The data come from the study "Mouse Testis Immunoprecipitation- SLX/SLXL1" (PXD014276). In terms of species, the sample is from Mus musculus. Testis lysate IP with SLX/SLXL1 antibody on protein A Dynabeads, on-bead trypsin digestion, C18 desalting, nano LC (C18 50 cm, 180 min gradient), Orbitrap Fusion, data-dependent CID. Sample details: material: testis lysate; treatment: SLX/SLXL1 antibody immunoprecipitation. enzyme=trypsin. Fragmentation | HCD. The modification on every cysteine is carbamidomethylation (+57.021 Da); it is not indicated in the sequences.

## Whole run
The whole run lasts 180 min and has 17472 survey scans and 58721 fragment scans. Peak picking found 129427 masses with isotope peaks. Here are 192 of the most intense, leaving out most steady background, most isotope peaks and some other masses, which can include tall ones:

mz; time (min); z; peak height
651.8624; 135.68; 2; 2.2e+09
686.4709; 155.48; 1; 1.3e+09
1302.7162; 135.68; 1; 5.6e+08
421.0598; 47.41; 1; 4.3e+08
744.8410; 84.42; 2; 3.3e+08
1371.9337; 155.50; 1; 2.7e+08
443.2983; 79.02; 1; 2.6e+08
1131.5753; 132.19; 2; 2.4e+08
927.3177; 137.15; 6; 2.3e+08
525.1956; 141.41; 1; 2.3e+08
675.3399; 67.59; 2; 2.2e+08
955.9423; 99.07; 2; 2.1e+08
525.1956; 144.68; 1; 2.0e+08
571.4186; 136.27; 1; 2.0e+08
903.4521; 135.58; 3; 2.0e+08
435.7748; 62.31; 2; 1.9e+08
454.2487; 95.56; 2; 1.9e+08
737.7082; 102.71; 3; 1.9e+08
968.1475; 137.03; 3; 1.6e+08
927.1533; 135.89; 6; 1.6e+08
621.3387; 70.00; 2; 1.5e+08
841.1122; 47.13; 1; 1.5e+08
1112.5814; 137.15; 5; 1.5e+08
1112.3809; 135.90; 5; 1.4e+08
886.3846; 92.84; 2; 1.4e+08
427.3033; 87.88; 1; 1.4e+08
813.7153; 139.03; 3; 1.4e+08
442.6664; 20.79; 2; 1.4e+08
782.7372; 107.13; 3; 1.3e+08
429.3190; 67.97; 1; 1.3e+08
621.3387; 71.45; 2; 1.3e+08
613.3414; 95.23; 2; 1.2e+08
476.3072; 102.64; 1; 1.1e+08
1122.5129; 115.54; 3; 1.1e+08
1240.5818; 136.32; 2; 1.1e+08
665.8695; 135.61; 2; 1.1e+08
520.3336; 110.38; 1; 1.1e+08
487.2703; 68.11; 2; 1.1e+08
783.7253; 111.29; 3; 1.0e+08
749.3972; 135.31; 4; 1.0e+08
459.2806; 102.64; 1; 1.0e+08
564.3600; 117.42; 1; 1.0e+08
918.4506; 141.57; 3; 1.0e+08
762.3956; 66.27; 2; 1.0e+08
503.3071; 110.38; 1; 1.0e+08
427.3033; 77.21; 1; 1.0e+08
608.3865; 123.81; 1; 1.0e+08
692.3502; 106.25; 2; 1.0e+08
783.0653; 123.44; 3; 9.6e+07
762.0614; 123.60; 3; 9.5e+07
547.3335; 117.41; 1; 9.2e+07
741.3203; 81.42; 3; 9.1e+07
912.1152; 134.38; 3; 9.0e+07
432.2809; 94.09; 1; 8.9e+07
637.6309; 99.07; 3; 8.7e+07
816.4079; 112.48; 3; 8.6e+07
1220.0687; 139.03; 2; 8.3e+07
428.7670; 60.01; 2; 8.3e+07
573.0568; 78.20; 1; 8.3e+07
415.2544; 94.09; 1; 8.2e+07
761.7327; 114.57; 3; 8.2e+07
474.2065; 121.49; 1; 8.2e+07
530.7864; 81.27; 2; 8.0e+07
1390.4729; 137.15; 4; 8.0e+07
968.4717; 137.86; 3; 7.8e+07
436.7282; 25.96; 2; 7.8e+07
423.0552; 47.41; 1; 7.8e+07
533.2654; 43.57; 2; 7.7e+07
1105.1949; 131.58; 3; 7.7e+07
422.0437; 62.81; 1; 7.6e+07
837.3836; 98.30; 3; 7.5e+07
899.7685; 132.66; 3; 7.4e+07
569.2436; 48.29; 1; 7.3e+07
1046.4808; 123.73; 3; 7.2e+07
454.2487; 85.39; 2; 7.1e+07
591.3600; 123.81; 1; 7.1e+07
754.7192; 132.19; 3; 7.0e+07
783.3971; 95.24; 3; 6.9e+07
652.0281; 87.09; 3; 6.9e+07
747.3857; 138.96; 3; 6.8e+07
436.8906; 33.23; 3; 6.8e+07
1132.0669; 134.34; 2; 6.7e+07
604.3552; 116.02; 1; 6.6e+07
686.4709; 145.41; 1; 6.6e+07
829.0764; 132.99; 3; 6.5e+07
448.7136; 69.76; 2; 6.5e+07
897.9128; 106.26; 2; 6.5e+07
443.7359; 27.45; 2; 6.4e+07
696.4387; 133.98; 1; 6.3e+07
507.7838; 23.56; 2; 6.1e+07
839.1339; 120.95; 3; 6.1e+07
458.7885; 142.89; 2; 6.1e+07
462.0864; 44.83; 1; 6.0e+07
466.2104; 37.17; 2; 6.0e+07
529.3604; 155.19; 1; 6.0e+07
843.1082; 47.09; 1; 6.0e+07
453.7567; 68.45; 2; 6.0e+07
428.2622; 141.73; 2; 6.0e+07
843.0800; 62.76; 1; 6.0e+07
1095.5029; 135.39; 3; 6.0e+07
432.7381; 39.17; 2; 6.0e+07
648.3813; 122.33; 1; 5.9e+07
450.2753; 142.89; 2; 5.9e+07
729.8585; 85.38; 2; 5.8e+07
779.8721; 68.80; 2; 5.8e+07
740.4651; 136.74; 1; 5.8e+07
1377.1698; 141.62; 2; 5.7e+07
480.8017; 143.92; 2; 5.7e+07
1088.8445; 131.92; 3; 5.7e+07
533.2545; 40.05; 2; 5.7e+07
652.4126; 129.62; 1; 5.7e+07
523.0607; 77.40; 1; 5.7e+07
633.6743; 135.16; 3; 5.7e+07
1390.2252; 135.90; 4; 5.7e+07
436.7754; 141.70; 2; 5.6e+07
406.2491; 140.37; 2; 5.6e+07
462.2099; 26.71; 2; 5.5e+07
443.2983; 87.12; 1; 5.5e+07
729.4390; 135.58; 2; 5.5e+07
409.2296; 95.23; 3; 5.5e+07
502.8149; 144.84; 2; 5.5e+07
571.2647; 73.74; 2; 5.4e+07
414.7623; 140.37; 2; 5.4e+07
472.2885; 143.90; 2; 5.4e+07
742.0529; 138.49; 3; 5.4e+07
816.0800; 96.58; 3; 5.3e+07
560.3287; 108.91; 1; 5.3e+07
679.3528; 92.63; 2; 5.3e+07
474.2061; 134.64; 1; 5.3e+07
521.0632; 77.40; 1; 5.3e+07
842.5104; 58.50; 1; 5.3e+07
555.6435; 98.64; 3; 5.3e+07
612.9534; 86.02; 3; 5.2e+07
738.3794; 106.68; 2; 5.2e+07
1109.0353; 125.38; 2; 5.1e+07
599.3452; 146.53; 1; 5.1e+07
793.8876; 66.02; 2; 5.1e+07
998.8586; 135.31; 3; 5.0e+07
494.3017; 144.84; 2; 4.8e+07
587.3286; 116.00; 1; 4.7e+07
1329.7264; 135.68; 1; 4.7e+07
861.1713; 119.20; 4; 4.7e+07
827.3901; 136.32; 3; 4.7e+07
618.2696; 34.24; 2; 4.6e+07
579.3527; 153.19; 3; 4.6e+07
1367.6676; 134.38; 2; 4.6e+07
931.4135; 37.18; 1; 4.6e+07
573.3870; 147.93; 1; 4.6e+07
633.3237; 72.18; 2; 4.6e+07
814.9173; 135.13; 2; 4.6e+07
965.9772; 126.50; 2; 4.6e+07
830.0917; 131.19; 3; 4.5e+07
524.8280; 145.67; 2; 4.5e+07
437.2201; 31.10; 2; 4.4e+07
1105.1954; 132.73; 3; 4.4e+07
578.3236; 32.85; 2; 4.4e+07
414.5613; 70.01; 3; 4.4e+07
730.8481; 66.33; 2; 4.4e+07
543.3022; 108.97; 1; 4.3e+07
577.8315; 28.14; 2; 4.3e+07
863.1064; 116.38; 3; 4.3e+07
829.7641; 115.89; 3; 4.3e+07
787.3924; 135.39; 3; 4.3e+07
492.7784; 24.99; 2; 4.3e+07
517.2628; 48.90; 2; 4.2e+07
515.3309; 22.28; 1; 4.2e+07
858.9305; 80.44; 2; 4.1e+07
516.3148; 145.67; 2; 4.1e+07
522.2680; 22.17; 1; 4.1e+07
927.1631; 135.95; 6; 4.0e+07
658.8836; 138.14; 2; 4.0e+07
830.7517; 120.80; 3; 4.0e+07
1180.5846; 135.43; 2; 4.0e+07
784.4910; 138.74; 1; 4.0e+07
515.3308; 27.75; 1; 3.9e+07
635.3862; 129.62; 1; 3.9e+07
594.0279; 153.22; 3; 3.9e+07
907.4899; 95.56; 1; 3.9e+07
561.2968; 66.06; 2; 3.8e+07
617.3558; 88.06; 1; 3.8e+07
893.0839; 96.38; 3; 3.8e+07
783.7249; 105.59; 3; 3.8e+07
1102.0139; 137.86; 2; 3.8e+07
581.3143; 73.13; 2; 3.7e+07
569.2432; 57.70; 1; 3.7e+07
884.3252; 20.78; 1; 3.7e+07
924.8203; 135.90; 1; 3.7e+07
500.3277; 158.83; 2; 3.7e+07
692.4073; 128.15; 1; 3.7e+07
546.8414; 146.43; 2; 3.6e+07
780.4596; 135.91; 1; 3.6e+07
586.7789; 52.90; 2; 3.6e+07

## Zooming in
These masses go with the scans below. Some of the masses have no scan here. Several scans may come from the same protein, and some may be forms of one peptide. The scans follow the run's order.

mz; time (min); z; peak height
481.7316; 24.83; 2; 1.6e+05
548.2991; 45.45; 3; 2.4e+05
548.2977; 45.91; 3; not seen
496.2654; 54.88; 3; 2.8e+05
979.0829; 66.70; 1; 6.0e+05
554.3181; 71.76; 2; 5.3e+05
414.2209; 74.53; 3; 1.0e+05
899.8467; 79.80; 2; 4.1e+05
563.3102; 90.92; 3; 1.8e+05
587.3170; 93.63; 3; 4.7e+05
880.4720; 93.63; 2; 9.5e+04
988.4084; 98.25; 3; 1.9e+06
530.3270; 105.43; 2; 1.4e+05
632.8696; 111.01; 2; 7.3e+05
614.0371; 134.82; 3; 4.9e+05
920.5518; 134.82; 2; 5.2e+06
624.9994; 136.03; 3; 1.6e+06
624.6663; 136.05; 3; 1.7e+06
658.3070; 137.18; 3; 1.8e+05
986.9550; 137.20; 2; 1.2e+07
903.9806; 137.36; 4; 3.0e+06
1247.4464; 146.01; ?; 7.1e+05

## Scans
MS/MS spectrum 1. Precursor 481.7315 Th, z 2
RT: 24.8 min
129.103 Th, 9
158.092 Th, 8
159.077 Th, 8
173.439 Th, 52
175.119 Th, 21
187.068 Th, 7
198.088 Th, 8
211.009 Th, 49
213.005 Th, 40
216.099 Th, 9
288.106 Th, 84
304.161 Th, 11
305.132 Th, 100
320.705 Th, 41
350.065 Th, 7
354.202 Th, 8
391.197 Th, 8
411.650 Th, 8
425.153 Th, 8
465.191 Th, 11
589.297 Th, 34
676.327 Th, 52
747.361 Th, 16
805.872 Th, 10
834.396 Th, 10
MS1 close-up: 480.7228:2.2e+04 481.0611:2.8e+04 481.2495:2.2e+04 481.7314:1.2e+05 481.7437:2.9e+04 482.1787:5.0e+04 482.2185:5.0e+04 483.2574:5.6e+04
Peak annotations: y6 = 676.327, y5 = 589.297, y1 = 175.119, y7 = 747.361, y2 = 304.161, y8 = 834.396, b3 = 216.099, b3-H2O = 198.088, y1-NH3 = 158.092
Rank 1: AGSASGVEER (confident)

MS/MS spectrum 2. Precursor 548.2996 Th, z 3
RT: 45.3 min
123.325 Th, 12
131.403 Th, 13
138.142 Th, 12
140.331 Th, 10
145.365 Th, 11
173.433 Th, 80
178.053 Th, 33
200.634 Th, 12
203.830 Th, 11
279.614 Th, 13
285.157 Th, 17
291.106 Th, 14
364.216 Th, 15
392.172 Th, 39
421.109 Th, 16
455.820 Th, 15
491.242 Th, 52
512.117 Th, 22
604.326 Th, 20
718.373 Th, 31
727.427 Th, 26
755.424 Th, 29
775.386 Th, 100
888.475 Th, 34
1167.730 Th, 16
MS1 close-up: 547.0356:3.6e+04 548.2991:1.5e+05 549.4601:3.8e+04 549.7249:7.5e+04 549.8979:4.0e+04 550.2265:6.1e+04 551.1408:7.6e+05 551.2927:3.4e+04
Peak annotations: y7 = 775.386, y4 = 491.242, y3 = 392.172, y8 = 888.475, y6 = 718.373, b7 = 755.424, a7 = 727.427, y5 = 604.326, internal-LGN = 285.157
Rank 1: RKPSSQALGNIVGCR (fairly confident)

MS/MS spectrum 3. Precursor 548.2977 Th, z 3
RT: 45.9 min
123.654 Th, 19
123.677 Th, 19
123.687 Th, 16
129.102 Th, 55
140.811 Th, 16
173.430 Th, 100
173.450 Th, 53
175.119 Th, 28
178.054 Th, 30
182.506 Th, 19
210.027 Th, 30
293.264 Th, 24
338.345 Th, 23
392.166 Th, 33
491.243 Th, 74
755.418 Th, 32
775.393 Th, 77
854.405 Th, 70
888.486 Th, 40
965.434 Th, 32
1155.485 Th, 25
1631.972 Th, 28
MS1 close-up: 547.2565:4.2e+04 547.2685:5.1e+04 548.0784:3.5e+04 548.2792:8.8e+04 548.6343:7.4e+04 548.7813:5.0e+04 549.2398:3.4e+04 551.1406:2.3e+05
The same precursor as scan 2. Shared peaks include scan 2's b7, y3, y4, y7 and y8.
Peak annotations: y7 = 775.393, y4 = 491.243, y8 = 888.486, y3 = 392.166, b7 = 755.418, y1 = 175.119
Rank 1: RKPSSQALGNIVGCR (fairly confident)

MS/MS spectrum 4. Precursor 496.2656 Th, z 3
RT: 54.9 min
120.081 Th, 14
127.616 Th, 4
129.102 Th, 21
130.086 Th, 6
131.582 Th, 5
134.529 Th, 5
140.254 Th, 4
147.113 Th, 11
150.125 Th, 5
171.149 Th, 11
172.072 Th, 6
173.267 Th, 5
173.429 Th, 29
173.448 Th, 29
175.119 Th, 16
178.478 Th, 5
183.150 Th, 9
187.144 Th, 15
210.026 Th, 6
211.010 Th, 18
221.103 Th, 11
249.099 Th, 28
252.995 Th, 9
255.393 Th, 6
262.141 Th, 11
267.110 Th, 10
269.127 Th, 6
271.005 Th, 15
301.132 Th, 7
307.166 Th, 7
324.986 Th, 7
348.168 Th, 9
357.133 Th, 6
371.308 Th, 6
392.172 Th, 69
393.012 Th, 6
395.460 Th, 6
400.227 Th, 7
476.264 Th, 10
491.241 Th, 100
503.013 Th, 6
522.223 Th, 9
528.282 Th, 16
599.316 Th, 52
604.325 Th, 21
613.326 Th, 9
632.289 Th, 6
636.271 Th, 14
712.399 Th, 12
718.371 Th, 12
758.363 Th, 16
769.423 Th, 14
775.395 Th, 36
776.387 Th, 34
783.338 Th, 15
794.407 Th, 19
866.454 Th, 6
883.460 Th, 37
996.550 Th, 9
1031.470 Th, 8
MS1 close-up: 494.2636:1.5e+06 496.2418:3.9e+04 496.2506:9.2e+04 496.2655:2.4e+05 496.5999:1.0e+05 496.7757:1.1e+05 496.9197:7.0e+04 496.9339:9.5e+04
Relative to scan 3, this peptide measures about 156.10 Da lighter. The peaks in common include scan 3's y1, y3, y4 and y7. Shifted by that mass: scan 3's b7 to 599.316 (b6 here).
Peak annotations: y4 = 491.241, y3 = 392.172, b6 = 599.316, b9 = 883.460, y7 = 775.395, y5 = 604.325, y1 = 175.119, y7-NH3 = 758.363, b5 = 528.282, b8 = 769.423, b7 = 712.399, y6 = 718.371, b10 = 996.550, b4 = 400.227, b9-NH3 = 866.454, internal-GN = 172.072
Rank 1: KPSSQALGNIVGCR (confident)

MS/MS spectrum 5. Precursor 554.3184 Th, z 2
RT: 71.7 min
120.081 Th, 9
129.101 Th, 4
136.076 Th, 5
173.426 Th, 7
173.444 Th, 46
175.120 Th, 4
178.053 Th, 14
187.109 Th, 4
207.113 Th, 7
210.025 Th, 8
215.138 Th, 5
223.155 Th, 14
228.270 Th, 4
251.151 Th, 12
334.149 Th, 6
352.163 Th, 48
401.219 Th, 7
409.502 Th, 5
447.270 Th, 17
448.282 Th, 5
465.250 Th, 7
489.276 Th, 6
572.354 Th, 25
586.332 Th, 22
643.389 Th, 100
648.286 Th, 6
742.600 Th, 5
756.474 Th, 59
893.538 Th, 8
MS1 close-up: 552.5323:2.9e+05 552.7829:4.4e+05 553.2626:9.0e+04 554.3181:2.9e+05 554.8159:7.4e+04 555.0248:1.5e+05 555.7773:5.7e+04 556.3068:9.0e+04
Peak annotations: y7 = 643.389, y8 = 756.474, b3 = 352.163, y6 = 572.354, y9++ = 447.270, internal-HL-CO = 223.155, internal-HL = 251.151, y9 = 893.538, b4 = 465.250, b3-H2O = 334.149, y1 = 175.120, a2 = 187.109
Rank 1: DVHLAGALVGR (confident)

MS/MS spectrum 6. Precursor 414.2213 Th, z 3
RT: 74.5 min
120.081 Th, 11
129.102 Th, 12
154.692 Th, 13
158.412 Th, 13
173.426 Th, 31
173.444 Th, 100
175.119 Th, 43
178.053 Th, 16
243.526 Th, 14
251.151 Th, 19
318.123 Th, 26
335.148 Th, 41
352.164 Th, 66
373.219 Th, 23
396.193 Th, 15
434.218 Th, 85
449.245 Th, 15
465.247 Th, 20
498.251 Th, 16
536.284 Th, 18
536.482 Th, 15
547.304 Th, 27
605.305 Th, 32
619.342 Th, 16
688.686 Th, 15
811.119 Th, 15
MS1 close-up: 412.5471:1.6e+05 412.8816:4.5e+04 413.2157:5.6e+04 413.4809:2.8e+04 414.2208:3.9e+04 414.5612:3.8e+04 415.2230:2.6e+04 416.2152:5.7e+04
Peak annotations: y3 = 434.218, b3 = 352.164, y1 = 175.119, y2 = 335.148, b6-H2O = 605.305, y4 = 547.304, y2-NH3 = 318.123, b4 = 465.247, internal-HL = 251.151, b5 = 536.284
Rank 1: DVHLASALVCR (confident)

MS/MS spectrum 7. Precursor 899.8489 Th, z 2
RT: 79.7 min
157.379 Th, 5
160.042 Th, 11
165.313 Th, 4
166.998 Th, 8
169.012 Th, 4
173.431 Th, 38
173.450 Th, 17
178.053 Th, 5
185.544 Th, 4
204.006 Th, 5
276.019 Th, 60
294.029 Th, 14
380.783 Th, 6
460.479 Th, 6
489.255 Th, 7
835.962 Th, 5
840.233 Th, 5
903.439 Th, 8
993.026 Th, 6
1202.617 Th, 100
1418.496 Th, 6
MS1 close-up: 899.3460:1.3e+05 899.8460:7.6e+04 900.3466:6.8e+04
Peak annotations: -
Rank 1: not identified

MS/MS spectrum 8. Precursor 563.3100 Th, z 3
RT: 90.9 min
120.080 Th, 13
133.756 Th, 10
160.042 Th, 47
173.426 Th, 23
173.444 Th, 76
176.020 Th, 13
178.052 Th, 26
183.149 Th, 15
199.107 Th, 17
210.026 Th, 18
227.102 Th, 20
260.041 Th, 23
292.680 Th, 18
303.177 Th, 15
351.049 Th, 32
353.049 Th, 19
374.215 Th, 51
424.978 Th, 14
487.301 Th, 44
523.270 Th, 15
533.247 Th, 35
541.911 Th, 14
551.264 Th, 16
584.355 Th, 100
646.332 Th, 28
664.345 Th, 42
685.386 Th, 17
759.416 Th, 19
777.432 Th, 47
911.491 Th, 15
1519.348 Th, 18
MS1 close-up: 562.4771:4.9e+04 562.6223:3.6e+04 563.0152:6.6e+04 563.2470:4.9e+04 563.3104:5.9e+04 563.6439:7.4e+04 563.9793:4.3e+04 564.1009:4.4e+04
Peak annotations: y6 = 584.355, y4 = 374.215, b7 = 777.432, y5 = 487.301, b6 = 664.345, b5-H2O = 533.247, b6-H2O = 646.332, internal-PE = 227.102, b7-H2O = 759.416, y6++ = 292.680, y7 = 685.386, internal-TP = 199.107, b5 = 551.264, y9 = 911.491, y3 = 303.177
Rank 1: EGNLHIIPETPLAGAR (confident)

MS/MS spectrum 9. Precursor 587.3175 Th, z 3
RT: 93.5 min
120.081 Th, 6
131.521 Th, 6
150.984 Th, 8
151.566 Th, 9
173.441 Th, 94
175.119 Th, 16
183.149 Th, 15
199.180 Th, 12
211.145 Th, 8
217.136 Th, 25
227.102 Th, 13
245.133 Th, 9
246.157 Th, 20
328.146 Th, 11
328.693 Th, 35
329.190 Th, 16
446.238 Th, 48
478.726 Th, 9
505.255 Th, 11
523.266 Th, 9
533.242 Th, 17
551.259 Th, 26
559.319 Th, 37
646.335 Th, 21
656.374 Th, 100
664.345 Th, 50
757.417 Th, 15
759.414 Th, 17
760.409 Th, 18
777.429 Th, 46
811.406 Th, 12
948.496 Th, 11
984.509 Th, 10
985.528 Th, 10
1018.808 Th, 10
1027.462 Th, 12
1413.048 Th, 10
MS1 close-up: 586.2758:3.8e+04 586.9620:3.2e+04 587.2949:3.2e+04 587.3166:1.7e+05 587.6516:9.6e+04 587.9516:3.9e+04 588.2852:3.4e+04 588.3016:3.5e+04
Peak annotations: y6 = 656.374, b6 = 664.345, y4 = 446.238, b7 = 777.429, y5 = 559.319, y6++ = 328.693, b5 = 551.259, b6-H2O = 646.335, y2 = 246.157, b7-NH3 = 760.409, b5-H2O = 533.242, b7-H2O = 759.414, y1 = 175.119, y7 = 757.417, internal-IP-CO = 183.149, internal-PE = 227.102, b9-H2O = 985.528, a5 = 523.266, internal-IP = 211.145
Rank 1: EGNLHIIPETPLAEAR (confident)

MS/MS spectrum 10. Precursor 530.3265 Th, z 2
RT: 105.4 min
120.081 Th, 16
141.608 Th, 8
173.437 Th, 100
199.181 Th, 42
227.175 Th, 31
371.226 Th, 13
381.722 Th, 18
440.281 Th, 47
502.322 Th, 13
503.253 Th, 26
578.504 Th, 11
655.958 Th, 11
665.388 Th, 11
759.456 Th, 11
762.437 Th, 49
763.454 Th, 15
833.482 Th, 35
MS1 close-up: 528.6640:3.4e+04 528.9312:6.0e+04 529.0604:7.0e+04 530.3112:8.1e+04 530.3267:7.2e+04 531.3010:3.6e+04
Peak annotations: y6 = 762.437, a2 = 199.181, y7 = 833.482, b2 = 227.175, internal-PYLE = 503.253, y6++ = 381.722, y4 = 502.322, y3-H2O = 371.226, y5 = 665.388
Rank 1: ILAPYLEIK (confident)

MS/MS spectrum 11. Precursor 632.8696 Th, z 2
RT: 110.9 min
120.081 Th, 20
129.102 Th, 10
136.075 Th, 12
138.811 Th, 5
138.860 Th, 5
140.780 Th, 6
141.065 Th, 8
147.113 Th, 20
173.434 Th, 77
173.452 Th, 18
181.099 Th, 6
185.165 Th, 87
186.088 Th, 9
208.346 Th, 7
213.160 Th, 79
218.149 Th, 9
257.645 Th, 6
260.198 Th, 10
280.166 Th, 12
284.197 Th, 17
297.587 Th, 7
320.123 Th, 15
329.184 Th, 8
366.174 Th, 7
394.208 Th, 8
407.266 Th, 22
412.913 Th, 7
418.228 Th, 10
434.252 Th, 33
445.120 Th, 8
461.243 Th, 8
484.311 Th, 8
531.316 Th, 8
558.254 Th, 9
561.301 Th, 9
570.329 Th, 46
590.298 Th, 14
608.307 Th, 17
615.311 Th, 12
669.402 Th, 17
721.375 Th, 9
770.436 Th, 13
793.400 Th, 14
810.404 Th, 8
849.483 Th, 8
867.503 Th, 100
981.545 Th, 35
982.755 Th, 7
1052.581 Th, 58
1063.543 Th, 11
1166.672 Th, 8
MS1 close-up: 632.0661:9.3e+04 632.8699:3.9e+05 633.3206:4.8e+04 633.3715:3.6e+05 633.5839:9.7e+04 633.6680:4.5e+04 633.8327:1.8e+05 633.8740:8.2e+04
Peak annotations: y7 = 867.503, a2 = 185.165, b2 = 213.160, y9 = 1052.581, y4 = 570.329, y8 = 981.545, y7++ = 434.252, y3 = 407.266, imm(F) = 120.081, y1 = 147.113, b3 = 284.197, internal-PTVYF = 608.307, y5 = 669.402, imm(Y) = 136.075, y2 = 260.198, y1-H2O = 129.102, internal-AN = 186.088, internal-PTVY = 461.243, y7-H2O = 849.483
Rank 1: VLANPTVYFIK (confident)

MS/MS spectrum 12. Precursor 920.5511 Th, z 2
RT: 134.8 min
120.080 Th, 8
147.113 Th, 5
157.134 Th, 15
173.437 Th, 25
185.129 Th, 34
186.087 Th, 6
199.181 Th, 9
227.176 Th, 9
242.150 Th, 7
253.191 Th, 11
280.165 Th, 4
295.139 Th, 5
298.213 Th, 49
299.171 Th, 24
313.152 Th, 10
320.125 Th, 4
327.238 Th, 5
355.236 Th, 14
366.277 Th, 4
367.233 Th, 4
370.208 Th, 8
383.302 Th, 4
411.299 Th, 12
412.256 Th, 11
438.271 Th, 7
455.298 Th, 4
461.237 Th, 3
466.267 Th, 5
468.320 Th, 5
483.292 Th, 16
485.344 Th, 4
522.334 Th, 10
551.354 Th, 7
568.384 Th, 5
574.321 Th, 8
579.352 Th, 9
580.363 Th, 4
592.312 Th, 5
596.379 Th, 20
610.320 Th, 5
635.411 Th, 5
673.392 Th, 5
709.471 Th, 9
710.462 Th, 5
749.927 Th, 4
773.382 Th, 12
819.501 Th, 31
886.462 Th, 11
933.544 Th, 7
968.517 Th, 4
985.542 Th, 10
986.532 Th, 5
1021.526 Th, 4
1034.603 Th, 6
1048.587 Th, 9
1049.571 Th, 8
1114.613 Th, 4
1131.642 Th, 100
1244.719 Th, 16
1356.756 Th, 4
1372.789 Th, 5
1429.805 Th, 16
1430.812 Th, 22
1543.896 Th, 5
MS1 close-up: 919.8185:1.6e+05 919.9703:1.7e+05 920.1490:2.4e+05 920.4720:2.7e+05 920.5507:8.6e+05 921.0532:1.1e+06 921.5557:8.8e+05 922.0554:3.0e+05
Peak annotations: y10 = 1131.642, b3 = 298.213, b2 = 185.129, y7 = 819.501, internal-LGQ = 299.171, y13 M+1 = 1430.812, b6 = 596.379, y11 = 1244.719, y13 = 1429.805, a2 = 157.134, b4 = 411.299, internal-ILGQ = 412.256, y4 = 522.334, internal-PTN = 313.152, b6-NH3 = 579.352, b7 = 709.471, internal-II-CO = 199.181, internal-II = 227.176, internal-PSLYL = 574.321, y8 = 933.544, internal-QL = 242.150, internal-GQ = 186.087, y9 = 1034.603, b5 = 468.320, y5 = 635.411, internal-PSLYLV = 673.392, y12 = 1372.789, a6 = 568.384, internal-PTN-H2O = 295.139, y1 = 147.113, internal-PTNPSL = 610.320, a4 = 383.302, y10-NH3 = 1114.613, internal-PSLY = 461.237
Rank 1: AIILGQLPTNPSLYLVK (confident)

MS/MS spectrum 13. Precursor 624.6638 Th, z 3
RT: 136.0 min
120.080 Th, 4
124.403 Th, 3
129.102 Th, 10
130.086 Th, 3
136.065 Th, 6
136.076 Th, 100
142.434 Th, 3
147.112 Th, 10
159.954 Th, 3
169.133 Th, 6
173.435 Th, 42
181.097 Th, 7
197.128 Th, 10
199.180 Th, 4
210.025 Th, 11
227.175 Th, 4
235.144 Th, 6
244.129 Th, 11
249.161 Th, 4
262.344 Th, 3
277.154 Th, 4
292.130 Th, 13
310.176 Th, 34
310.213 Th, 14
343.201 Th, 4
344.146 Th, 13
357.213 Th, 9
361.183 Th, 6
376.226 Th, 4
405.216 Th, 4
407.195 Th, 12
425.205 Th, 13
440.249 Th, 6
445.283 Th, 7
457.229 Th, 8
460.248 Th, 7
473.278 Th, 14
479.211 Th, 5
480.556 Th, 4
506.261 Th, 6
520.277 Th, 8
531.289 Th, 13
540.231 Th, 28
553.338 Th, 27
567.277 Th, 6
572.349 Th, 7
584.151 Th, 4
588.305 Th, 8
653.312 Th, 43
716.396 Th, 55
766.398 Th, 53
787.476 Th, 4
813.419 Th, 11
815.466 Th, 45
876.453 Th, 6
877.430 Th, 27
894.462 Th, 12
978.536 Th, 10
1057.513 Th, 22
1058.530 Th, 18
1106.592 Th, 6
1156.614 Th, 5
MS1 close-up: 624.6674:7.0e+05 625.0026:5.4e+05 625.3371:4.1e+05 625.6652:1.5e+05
Peak annotations: imm(Y) = 136.076, b6 = 716.396, y6 = 766.398, b7 = 815.466, y5 = 653.312, y2 = 310.176, y4 = 540.231, b5 = 553.338, y7-NH3 = 877.430, y8 = 1057.513, internal-PVLY = 473.278, internal-PVL = 310.213, internal-YQ = 292.130, y3 = 425.205, internal-LDD = 344.146, y3-H2O = 407.195, y7 = 894.462, b2 = 244.129, y1 = 147.112, y1-H2O = 129.102, b8 = 978.536, internal-PV = 197.128, internal-LLDD = 457.229, internal-PVLYV = 572.349, internal-PV-CO = 169.133, b9 = 1106.592, y7-H2O = 876.453, b4 = 440.249, internal-LL = 227.175, a7 = 787.476, internal-VLY = 376.226, internal-YQL = 405.216, internal-LY = 277.154, internal-LL-CO = 199.180, internal-LY-CO = 249.161, y1-NH3 = 130.086
Rank 1: KDPVLYVYQLLDDYK (confident)

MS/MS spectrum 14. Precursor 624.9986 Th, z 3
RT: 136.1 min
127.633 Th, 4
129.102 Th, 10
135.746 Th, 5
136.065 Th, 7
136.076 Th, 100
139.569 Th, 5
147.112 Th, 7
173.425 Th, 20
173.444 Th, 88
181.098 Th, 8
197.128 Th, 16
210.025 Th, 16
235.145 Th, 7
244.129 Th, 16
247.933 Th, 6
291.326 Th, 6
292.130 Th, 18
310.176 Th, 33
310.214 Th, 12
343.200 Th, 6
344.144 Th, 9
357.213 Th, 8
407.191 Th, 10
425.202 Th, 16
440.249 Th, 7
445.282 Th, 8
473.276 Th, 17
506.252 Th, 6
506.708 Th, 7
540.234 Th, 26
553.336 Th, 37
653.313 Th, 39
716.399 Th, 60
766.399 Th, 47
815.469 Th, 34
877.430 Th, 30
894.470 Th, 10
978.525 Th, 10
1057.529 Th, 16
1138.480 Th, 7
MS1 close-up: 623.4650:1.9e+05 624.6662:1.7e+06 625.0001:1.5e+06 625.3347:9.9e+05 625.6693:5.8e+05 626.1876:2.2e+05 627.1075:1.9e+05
Peak annotations: imm(Y) = 136.076, b6 = 716.399, y6 = 766.399, y5 = 653.313, b5 = 553.336, b7 = 815.469, y2 = 310.176, y7-NH3 = 877.430, y4 = 540.234, internal-YQ = 292.130, internal-PVLY = 473.276, internal-PV = 197.128, y3 = 425.202, b2 = 244.129, y8 = 1057.529, internal-PVL = 310.214, y1-H2O = 129.102, y7 = 894.470, b8 = 978.525, y3-H2O = 407.191, internal-LDD = 344.144, b4 = 440.249, y1 = 147.112
Rank 1: KDPVLYVYQLLDDYK picked at isotope +1 (confident)

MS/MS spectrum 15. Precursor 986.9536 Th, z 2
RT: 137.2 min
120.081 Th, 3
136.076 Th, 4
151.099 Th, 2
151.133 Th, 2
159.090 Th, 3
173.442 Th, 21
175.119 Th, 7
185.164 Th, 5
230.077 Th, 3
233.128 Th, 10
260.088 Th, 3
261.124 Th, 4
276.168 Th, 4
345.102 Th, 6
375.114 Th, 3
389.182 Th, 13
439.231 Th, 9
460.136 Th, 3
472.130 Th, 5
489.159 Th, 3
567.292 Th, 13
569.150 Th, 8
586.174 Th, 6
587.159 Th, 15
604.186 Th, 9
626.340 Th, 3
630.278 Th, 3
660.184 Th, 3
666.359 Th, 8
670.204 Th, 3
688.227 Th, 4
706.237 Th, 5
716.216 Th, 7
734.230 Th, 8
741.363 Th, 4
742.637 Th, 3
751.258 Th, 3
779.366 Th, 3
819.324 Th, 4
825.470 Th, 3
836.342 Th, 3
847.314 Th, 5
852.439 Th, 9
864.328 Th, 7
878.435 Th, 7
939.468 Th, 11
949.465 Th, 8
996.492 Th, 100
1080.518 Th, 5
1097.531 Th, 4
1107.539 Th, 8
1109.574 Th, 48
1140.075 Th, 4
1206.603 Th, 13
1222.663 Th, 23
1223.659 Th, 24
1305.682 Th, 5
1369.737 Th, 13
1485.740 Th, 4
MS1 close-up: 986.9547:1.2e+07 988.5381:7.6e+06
Peak annotations: y8 = 996.492, y9 = 1109.574, y10 M+1 = 1223.659, y10 = 1222.663, b6-NH3 = 587.159, y4 = 567.292, y11 = 1369.737, y7 = 939.468, y3 = 439.231, y6 = 852.439, b6 = 604.186, y5 = 666.359, b7-NH3 = 734.230, y1 = 175.119, b8 = 864.328, b6-H2O = 586.174, internal-DDN = 345.102, b8-NH3 = 847.314, b5-NH3 = 472.130, imm(Y) = 136.076, y2 = 276.168, b4 = 375.114, imm(W) = 159.090, a8 = 836.342, b7 = 751.258, internal-DN = 230.077, b3 = 260.088, b5 = 489.159, imm(F) = 120.081
Rank 1: SGDDNDFLIGSWVQYTR (confident)

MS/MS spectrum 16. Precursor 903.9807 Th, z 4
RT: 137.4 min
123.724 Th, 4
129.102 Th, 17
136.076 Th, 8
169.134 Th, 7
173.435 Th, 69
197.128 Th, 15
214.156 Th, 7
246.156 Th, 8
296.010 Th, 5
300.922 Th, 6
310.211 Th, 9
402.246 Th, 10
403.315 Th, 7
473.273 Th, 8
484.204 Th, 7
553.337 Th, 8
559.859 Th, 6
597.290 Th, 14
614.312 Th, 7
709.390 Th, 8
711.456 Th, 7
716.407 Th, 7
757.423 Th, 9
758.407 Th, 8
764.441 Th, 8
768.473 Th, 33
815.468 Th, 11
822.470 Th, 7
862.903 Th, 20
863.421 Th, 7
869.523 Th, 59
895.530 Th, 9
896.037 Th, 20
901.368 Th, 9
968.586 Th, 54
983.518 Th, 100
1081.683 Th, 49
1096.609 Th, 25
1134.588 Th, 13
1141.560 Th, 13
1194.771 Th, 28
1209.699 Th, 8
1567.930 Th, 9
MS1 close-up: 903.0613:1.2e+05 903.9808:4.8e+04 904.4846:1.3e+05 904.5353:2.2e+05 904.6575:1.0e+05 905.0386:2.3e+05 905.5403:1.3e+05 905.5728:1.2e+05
Relative to scan 13, the neutral mass is about 1740.92 Da heavier. Shared peaks include that scan's b5, b6 and b7.
Peak annotations: y9 = 983.518, y10 = 1096.609, b7 = 815.468, y7 = 757.423, y2 = 246.156, b5 = 553.337, imm(Y) = 136.076, y11 = 1209.699, b6 = 716.407
Rank 1: KDPVLYVYQLLDDYKEGNLHIIPETPLAEAR (fairly confident)
Likely co-fragmented peptide: QLDSGLLLVTGPLVINR, 2+, precursor 904.54. Ions: y3 = 402.246, b6 = 614.312, y6 = 711.456, y7 = 768.473, y8 = 869.523, y9 = 968.586, y10 = 1081.683

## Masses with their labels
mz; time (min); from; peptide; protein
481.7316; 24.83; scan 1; AGSASGVEER; Arl6ip4
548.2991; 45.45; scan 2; RKPSSQALGNIVGCR; Predicted gene, 20806 (Q9D9T3)
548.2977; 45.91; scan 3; RKPSSQALGNIVGCR; Predicted gene, 20806 (Q9D9T3)
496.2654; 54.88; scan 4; KPSSQALGNIVGCR; Predicted gene, 20806 (Q9D9T3)
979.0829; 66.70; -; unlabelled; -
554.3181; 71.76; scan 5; DVHLAGALVGR; Predicted gene, 20806 (Q9D9T3)
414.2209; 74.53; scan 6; DVHLASALVCR; a variant or close relative of Predicted gene, 20806 (Q9D9T3)
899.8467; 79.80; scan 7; unlabelled; -
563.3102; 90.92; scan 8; EGNLHIIPETPLAGAR; a variant or close relative of Predicted gene, 20806 (Q9D9T3)
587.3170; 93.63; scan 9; EGNLHIIPETPLAEAR; Predicted gene, 20806 (Q9D9T3)
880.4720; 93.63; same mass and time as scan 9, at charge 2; EGNLHIIPETPLAEAR; Predicted gene, 20806 (Q9D9T3)
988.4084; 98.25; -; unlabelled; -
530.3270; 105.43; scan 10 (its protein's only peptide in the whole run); ILAPYLEIK; Thoc1 (rests on one peptide)
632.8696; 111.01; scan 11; VLANPTVYFIK; Predicted gene, 20806 (Q9D9T3)
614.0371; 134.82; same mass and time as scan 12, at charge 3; AIILGQLPTNPSLYLVK; Predicted gene, 20806 (Q9D9T3)
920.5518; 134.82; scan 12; AIILGQLPTNPSLYLVK; Predicted gene, 20806 (Q9D9T3)
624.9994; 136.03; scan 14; KDPVLYVYQLLDDYK picked at isotope +1; Predicted gene, 20806 (Q9D9T3)
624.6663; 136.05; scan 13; KDPVLYVYQLLDDYK; Predicted gene, 20806 (Q9D9T3)
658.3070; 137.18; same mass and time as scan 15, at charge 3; SGDDNDFLIGSWVQYTR; Predicted gene, 20806 (Q9D9T3)
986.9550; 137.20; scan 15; SGDDNDFLIGSWVQYTR; Predicted gene, 20806 (Q9D9T3)
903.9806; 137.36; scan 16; KDPVLYVYQLLDDYKEGNLHIIPETPLAEAR; Predicted gene, 20806 (Q9D9T3)
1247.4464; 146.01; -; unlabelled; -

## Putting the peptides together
- Scans 2, 3, 4, 5, 6, 8, 9, 11, 12, 13, 14, 15 and 16: 11 peptides of Predicted gene, 20806 (Gm20806, Q9D9T3) or of its close relatives.